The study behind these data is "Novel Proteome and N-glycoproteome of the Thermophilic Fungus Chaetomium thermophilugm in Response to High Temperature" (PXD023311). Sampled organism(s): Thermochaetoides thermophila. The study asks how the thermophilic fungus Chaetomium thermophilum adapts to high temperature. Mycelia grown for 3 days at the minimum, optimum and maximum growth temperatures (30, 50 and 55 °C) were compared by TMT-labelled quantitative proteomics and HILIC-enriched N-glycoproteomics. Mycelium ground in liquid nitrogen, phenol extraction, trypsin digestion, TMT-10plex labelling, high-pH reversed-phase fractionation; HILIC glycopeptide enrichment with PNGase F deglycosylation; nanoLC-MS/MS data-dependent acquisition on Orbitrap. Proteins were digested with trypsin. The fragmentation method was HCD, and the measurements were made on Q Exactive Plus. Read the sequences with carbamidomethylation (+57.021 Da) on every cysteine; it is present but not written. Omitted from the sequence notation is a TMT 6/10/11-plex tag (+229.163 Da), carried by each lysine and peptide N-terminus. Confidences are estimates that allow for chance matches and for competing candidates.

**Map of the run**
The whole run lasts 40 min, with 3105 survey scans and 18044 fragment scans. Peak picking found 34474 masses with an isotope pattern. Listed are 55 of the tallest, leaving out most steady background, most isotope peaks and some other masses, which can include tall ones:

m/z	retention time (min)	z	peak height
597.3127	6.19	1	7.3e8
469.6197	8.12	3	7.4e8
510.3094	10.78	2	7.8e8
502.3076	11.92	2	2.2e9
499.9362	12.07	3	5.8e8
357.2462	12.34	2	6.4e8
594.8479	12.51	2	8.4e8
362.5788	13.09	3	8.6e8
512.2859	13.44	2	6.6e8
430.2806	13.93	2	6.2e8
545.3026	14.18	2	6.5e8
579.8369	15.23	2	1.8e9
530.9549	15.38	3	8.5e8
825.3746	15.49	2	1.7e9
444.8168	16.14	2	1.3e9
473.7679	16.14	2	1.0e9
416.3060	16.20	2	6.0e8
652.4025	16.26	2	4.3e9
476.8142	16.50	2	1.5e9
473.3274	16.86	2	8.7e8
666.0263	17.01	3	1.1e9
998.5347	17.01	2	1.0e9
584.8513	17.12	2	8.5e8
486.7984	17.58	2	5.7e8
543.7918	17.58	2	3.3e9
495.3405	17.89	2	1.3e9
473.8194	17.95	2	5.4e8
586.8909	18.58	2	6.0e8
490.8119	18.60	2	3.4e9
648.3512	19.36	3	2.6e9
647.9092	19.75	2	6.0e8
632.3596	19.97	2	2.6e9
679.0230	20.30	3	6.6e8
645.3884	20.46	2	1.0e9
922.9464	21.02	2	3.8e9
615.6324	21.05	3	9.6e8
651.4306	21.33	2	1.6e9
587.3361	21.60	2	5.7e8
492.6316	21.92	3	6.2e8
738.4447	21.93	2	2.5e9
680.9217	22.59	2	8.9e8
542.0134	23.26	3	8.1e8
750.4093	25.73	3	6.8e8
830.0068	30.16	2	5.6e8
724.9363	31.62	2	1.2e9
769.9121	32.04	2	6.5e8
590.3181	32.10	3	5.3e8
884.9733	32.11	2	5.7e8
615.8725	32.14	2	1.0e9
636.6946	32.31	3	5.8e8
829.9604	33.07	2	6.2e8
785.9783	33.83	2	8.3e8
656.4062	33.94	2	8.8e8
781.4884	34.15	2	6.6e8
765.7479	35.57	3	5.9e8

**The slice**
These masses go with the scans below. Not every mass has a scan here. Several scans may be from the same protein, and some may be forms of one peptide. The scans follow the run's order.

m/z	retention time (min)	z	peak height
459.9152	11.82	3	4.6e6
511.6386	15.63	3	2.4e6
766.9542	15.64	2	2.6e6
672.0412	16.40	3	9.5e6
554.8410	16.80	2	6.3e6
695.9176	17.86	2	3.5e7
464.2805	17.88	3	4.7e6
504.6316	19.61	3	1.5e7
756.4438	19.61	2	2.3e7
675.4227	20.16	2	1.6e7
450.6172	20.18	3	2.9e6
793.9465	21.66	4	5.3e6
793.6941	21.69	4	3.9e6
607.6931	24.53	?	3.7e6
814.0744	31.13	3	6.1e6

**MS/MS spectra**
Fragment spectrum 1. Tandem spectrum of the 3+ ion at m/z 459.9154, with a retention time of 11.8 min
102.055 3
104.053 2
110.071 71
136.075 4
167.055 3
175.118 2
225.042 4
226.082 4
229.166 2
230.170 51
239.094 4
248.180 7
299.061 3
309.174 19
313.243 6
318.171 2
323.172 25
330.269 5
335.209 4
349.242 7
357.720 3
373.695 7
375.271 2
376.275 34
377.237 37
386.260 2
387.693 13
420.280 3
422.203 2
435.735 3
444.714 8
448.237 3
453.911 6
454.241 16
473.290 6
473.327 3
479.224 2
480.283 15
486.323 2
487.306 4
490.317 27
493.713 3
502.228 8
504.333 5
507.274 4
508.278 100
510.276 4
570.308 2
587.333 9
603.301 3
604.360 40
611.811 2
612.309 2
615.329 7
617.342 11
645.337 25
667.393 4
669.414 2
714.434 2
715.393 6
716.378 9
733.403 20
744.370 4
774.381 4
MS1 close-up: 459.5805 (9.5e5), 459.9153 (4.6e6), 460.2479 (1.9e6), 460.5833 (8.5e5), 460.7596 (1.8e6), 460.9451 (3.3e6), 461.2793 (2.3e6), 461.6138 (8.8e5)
Rank 1: FMHENNK [0.99]
Assigned peaks: 102.055 is immonium E; 104.053 is immonium M; 110.071 is immonium H; 230.170 is whole tag; 323.172 is b3^2; 349.242 is a1; 376.275 is y1; 377.237 is b1; 387.693 is b4^2; 435.735 is y5^2; 444.714 is b5^2; 453.911 is parent-18^3; 454.241 is parent-17^3; 473.290 is y2-17; 480.283 is a2; 490.317 is y2; 508.278 is b2; 587.333 is y3-17; 604.360 is y3; 617.342 is a3; 645.337 is b3; 715.393 is y4-18; 716.378 is y4-17; 733.403 is y4; 774.381 is b4

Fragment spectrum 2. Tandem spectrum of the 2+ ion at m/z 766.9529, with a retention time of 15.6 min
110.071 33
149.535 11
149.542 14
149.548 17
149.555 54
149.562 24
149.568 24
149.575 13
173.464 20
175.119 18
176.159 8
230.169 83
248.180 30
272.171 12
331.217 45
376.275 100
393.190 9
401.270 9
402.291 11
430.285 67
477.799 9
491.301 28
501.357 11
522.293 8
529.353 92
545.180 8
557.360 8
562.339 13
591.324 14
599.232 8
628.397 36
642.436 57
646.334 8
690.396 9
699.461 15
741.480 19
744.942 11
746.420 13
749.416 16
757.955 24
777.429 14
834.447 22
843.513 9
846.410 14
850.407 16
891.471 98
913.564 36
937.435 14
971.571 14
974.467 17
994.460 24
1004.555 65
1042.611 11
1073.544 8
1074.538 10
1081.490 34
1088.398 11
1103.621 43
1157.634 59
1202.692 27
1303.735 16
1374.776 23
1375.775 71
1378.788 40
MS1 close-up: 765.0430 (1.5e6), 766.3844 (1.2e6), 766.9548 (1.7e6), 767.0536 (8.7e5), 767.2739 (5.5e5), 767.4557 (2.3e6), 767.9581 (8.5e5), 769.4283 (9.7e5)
Rank 1: TVVIGGSQAN(+0.98)K [0.99]
Assigned peaks: 230.169 is whole tag; 331.217 is b1; 376.275 is y1; 402.291 is a2; 430.285 is b2; 491.301 is y2; 501.357 is a3; 529.353 is b3; 562.339 is y3; 642.436 is b4; 690.396 is y4; 699.461 is b5; 757.955 is parent-18^2; 777.429 is y5; 834.447 is y6; 843.513 is b7; 891.471 is y7; 971.571 is b8; 1004.555 is y8; 1042.611 is b9; 1103.621 is y9; 1157.634 is b10; 1202.692 is y10

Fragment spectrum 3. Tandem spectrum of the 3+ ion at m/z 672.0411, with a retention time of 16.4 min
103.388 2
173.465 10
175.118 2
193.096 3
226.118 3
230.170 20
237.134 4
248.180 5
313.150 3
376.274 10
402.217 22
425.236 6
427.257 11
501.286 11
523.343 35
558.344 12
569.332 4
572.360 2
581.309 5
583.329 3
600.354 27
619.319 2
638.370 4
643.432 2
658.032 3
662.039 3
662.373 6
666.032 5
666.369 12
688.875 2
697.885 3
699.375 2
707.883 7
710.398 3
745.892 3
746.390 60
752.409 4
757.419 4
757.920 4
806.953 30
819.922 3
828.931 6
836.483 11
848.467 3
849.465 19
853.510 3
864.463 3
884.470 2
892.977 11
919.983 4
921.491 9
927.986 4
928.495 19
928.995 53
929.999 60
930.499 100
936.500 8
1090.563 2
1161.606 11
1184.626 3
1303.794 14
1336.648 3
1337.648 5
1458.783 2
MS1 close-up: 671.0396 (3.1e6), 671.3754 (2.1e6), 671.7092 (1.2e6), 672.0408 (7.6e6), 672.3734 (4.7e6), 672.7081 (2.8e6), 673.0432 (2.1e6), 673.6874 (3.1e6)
Rank 1: GDVVPRPQSPNDFK [0.99]
Assigned peaks: 226.118 is int PQ; 230.170 is whole tag; 313.150 is int PQS; 376.274 is y1; 402.217 is b2; 425.236 is y5^2; 427.257 is b6^2; 501.286 is b3; 523.343 is y2; 572.360 is a4; 581.309 is y8^2; 583.329 is b9^2; 600.354 is b4; 638.370 is y3; 666.032 is parent-18^3; 666.369 is parent-17^3; 688.875 is b11^2; 699.375 is y10-17^2; 707.883 is y10^2; 746.390 is b12^2; 752.409 is y4; 757.419 is y11^2; 757.920 is y11^2 iso1; 806.953 is y12^2; 819.922 is b13^2; 836.483 is b6-17; 849.465 is y5; 853.510 is b6; 864.463 is y13^2; 936.500 is y6; 1161.606 is y8

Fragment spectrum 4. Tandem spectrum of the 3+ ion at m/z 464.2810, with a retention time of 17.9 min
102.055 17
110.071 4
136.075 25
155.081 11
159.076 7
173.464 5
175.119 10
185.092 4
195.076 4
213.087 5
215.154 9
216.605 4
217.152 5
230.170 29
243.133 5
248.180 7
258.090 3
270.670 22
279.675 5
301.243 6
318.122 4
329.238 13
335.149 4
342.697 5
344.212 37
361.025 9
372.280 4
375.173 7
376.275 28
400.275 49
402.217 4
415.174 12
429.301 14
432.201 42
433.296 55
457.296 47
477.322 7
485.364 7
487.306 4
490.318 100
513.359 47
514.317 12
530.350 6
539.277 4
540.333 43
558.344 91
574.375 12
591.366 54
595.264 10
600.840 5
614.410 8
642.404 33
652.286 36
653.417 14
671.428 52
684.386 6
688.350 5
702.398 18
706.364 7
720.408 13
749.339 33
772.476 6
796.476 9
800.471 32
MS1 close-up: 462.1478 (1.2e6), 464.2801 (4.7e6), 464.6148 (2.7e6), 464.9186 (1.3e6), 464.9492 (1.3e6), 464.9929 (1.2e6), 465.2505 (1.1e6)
Rank 1: NITLETGGK [0.99]
Assigned peaks: 102.055 is immonium E; 159.076 is int TG; 217.152 is y2^2; 230.170 is whole tag; 243.133 is int LE; 344.212 is b1; 376.275 is y1; 429.301 is a2; 433.296 is y2; 457.296 is b2; 490.318 is y3; 530.350 is a3; 540.333 is b3-18; 558.344 is b3; 591.366 is y4; 653.417 is b4-18; 671.428 is b4; 702.398 is y5-18; 720.408 is y5; 772.476 is a5; 800.471 is b5
Another precursor seems to contribute: VALEPGYPCR (3+, m/z 464.25): 175.119 is y1; 335.149 is y2; 400.275 is b2; 432.201 is y3; 513.359 is b3; 595.264 is y4; 642.404 is b4; 652.286 is y5; 749.339 is y6; 796.476 is b6

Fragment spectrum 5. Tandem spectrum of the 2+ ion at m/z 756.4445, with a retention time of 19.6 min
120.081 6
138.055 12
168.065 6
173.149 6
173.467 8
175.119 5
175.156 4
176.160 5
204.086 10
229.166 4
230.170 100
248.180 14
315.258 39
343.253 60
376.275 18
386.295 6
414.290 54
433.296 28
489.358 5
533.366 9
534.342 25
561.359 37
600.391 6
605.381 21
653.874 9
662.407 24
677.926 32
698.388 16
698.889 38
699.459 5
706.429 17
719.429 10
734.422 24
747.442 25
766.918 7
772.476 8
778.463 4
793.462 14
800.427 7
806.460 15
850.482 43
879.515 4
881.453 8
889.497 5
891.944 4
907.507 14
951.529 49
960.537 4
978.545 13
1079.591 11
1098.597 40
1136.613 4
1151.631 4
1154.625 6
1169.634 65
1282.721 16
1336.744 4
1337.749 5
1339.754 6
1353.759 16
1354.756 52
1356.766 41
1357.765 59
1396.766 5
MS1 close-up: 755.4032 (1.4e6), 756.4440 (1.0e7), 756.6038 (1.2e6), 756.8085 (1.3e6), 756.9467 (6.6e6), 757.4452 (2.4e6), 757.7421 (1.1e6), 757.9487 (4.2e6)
Rank 1: IAFTGSTATGK [0.99]
Assigned peaks: 120.081 is immonium F; 230.170 is whole tag; 315.258 is a1; 343.253 is b1; 376.275 is y1; 386.295 is a2; 414.290 is b2; 433.296 is y2; 533.366 is a3; 534.342 is y3; 561.359 is b3; 605.381 is y4; 662.407 is b4; 706.429 is y5; 719.429 is b5; 747.442 is parent-18^2; 778.463 is a6; 793.462 is y6; 806.460 is b6; 850.482 is y7; 879.515 is a7; 889.497 is b7-18; 907.507 is b7; 951.529 is y8; 960.537 is b8-18; 978.545 is b8; 1079.591 is b9; 1098.597 is y9; 1136.613 is b10; 1151.631 is y10-18; 1169.634 is y10

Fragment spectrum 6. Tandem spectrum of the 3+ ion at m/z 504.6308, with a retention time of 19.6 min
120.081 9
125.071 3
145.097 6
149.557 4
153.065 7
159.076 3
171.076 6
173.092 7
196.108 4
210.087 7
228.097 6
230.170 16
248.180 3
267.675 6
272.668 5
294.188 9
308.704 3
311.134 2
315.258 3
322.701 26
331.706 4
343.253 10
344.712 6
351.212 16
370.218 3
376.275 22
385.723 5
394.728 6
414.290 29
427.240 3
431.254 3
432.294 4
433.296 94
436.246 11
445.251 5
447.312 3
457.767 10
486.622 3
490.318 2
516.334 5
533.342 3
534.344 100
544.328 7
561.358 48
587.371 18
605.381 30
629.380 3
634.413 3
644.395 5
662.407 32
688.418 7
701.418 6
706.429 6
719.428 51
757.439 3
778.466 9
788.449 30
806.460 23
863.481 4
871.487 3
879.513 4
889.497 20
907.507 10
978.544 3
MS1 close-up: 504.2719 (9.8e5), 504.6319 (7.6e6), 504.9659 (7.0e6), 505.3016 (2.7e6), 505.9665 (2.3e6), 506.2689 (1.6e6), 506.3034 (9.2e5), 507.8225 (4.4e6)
The same neutral mass as scan 5, in a different charge state and at about the same time. The peaks in common include that scan's b6, b7, b8, y1, y2, y3, y4 and y5.
Rank 1: IAFTGSTATGK [0.99]
Assigned peaks: 120.081 is immonium F; 145.097 is int TA-28; 159.076 is int TG; 173.092 is int TA; 230.170 is whole tag; 267.675 is y3^2; 294.188 is y4-18^2; 315.258 is a1; 343.253 is b1; 344.712 is y5-18^2; 376.275 is y1; 414.290 is b2; 433.296 is y2; 516.334 is y3-18; 534.344 is y3; 561.358 is b3; 587.371 is y4-18; 605.381 is y4; 634.413 is a4; 644.395 is b4-18; 662.407 is b4; 688.418 is y5-18; 701.418 is b5-18; 706.429 is y5; 719.428 is b5; 778.466 is a6; 788.449 is b6-18; 806.460 is b6; 879.513 is a7; 889.497 is b7-18; 907.507 is b7; 978.544 is b8

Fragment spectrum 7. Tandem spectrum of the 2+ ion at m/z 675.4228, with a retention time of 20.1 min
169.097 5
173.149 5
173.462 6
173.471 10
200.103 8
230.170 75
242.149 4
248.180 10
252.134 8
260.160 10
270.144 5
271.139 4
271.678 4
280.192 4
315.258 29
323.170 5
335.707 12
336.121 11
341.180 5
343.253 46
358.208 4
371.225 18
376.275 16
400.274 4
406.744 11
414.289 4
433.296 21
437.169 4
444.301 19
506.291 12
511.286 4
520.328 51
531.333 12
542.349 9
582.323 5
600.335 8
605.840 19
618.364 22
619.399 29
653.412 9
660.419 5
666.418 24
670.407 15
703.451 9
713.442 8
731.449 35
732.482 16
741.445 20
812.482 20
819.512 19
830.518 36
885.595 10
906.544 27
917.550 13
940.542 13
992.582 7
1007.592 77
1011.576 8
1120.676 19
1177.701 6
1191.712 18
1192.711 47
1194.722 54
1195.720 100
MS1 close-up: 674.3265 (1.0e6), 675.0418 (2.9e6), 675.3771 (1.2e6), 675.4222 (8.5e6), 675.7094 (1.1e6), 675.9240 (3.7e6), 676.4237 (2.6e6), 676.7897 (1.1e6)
Rank 1: ITSSLVSGK [0.99]
Assigned peaks: 230.170 is whole tag; 315.258 is a1; 343.253 is b1; 376.275 is y1; 433.296 is y2; 444.301 is b2; 520.328 is y3; 531.333 is b3; 618.364 is b4; 619.399 is y4; 666.418 is parent-18^2; 703.451 is a5; 713.442 is b5-18; 731.449 is b5; 732.482 is y5; 819.512 is y6; 830.518 is b6; 906.544 is y7; 917.550 is b7; 1007.592 is y8

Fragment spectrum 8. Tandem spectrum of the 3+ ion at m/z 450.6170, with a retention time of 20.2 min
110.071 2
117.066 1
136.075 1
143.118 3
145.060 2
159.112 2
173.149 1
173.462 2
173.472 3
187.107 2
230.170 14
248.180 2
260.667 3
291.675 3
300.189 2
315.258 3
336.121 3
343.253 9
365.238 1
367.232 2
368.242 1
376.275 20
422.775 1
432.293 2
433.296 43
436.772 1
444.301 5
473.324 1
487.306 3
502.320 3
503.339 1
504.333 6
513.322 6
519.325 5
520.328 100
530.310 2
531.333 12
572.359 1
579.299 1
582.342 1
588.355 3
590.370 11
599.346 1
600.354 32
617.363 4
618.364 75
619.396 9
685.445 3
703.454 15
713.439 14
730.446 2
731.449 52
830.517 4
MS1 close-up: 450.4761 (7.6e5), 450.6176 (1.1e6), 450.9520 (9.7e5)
Same neutral mass as scan 7, at another charge and at about the same time. Recurring here: that scan's b3, b4, b5, b6, y1, y2, y3 and y4.
Rank 1: ITSSLVSGK [0.99]
Assigned peaks: 117.066 is int SG-28; 145.060 is int SG; 159.112 is int VS-28; 187.107 is int VS; 230.170 is whole tag; 260.667 is y3^2; 300.189 is int SLV; 315.258 is a1; 343.253 is b1; 376.275 is y1; 433.296 is y2; 444.301 is b2; 502.320 is y3-18; 503.339 is a3; 513.322 is b3-18; 520.328 is y3; 531.333 is b3; 590.370 is a4; 600.354 is b4-18; 618.364 is b4; 619.396 is y4; 703.454 is a5; 713.439 is b5-18; 731.449 is b5; 830.517 is b6

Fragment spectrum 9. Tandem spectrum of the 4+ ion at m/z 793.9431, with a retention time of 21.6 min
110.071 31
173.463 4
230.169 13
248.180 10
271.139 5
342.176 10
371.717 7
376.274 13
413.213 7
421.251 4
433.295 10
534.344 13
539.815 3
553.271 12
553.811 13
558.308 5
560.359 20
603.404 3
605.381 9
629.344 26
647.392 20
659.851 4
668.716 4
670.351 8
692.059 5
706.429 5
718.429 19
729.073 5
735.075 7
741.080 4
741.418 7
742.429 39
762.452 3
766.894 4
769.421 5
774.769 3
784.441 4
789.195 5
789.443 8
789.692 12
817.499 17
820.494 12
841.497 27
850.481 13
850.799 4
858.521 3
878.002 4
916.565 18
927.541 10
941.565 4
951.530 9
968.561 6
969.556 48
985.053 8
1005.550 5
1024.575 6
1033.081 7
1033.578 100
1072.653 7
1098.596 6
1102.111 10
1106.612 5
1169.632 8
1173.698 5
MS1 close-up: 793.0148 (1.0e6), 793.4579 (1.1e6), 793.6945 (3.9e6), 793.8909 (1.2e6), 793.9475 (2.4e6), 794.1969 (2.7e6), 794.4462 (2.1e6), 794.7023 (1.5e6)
Rank 1: EAGAALVQHPDVDKIAFTGSTATGK as its M+1 isotope [0.99]
Assigned peaks: 110.071 is immonium H; 230.169 is whole tag; 271.139 is int AGAA; 376.274 is y1; 433.295 is y2; 534.344 is y3; 553.811 is b9^2; 558.308 is b4; 605.381 is y4; 629.344 is b5; 659.851 is b11^2; 692.059 is b16^3; 706.429 is y5; 735.075 is y17^3; 741.080 is b17^3; 741.418 is b17^3 iso1; 742.429 is b6; 766.894 is b13^2; 774.769 is b18^3; 784.441 is int PDVDK; 789.195 is parent-18^4; 789.443 is parent-17^4; 789.692 is parent-17^4 iso1; 820.494 is y12^2; 841.497 is b7; 850.481 is y7; 878.002 is y13^2; 927.541 is y14^2; 941.565 is a8; 951.530 is y8; 969.556 is b8; 985.053 is y15^2; 1024.575 is y16-18^2; 1033.578 is y16^2; 1098.596 is y9; 1102.111 is y17^2; 1106.612 is b9; 1169.632 is y10

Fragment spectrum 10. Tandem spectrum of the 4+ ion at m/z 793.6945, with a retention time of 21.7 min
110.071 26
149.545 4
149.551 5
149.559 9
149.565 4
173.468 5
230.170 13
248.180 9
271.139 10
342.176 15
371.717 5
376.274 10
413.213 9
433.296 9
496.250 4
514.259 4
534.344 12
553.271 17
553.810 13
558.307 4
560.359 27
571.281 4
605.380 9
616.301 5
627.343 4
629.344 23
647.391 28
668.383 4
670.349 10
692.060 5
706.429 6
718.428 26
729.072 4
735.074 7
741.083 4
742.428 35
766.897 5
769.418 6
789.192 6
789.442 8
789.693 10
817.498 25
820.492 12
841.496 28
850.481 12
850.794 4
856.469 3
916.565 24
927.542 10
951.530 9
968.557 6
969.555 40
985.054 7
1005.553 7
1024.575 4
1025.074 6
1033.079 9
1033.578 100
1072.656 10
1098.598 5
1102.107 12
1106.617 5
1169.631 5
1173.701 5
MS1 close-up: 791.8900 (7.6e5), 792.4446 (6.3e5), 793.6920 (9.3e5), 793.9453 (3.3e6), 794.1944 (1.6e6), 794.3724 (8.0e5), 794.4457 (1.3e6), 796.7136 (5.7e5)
Relative to scan 5, this peptide measures about 1659.87 Da heavier. Recurring here: scan 5's y2, y3, y4, y5, y7, y8, y9 and y10.
Rank 1: EAGAALVQHPDVDKIAFTGSTATGK [0.99]
Assigned peaks: 110.071 is immonium H; 230.170 is whole tag; 271.139 is int AGAA; 376.274 is y1; 433.296 is y2; 534.344 is y3; 553.810 is b9^2; 558.307 is b4; 605.380 is y4; 629.344 is b5; 668.383 is b15^3; 692.060 is b16^3; 706.429 is y5; 735.074 is y17^3; 741.083 is b17^3; 742.428 is b6; 766.897 is b13^2; 789.192 is parent-18^4; 789.442 is parent-17^4; 789.693 is parent-17^4 iso1; 820.492 is y12^2; 841.496 is b7; 850.481 is y7; 856.469 is b21^3; 927.542 is y14^2; 951.530 is y8; 969.555 is b8; 985.054 is y15^2; 1024.575 is y16-18^2; 1025.074 is y16-17^2; 1033.578 is y16^2; 1098.598 is y9; 1102.107 is y17^2; 1106.617 is b9; 1169.631 is y10

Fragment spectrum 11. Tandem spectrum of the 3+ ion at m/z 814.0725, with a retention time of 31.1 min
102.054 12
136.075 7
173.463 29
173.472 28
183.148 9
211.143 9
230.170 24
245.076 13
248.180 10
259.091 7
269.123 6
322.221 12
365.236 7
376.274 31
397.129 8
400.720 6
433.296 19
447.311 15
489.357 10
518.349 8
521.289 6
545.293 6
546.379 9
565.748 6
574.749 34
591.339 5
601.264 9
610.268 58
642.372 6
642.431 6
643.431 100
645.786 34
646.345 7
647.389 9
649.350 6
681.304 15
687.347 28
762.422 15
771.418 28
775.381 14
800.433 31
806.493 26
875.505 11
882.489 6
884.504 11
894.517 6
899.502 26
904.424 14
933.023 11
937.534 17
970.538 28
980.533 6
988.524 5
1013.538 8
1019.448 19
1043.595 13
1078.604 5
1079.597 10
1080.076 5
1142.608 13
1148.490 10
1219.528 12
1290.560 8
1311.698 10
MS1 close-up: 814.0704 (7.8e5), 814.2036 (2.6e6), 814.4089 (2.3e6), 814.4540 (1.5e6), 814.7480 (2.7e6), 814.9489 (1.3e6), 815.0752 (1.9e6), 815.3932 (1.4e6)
Rank 1: EWTEEDEAAAAAMYPLGK [0.99]
Assigned peaks: 102.054 is immonium E; 136.075 is immonium Y; 230.170 is whole tag; 322.221 is y4^2; 376.274 is y1; 433.296 is y2; 545.293 is b2; 546.379 is y3; 643.431 is y4; 775.381 is b4; 806.493 is y5; 904.424 is b5; 937.534 is y6; 1019.448 is b6; 1148.490 is b7; 1219.528 is b8; 1290.560 is b9

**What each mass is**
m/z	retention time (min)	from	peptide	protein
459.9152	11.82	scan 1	FMHENNK	Alpha-1,2-mannosyltransferase-like protein (G0S7Q1)
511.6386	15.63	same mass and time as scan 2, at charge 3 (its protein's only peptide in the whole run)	TVVIGGSQAN(+0.98)K	Copper transport protein (G0RZR0) (rests on one peptide)
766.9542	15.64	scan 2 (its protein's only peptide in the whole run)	TVVIGGSQAN(+0.98)K	Copper transport protein (G0RZR0) (rests on one peptide)
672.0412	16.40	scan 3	GDVVPRPQSPNDFK	Alpha-1,2-mannosyltransferase-like protein (G0S7Q1)
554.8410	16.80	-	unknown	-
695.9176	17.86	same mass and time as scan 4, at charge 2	NITLETGGK	aldehyde dehydrogenase (NAD(+)) (G0S5B6)
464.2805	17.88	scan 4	NITLETGGK	aldehyde dehydrogenase (NAD(+)) (G0S5B6)
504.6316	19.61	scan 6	IAFTGSTATGK	aldehyde dehydrogenase (NAD(+)) (G0S5B6)
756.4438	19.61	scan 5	IAFTGSTATGK	aldehyde dehydrogenase (NAD(+)) (G0S5B6)
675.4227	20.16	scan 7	ITSSLVSGK	Alpha-1,2-mannosyltransferase-like protein (G0S7Q1)
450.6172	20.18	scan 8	ITSSLVSGK	Alpha-1,2-mannosyltransferase-like protein (G0S7Q1)
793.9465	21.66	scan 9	EAGAALVQHPDVDKIAFTGSTATGK as its M+1 isotope	aldehyde dehydrogenase (NAD(+)) (G0S5B6)
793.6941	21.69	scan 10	EAGAALVQHPDVDKIAFTGSTATGK	aldehyde dehydrogenase (NAD(+)) (G0S5B6)
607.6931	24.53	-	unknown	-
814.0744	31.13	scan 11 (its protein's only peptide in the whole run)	EWTEEDEAAAAAMYPLGK	tRNA (adenine(58)-N(1))-methyltransferase catalytic subunit TRM61 (G0SG44) (rests on one peptide)

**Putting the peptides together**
- Scans 1, 3, 7 and 8: 3 peptides of Alpha-1,2-mannosyltransferase-like protein (CTHT_0037130, G0S7Q1, Chaetomium thermophilum). These scans cover residues 79-92, 175-183 and 268-274 of its 447 residues.
- Scans 4, 5, 6, 9 and 10: 3 peptides of aldehyde dehydrogenase (NAD(+)) (CTHT_0024230, G0S5B6, Chaetomium thermophilum). These scans cover residues 225-249 and 261-269 of its 497 residues.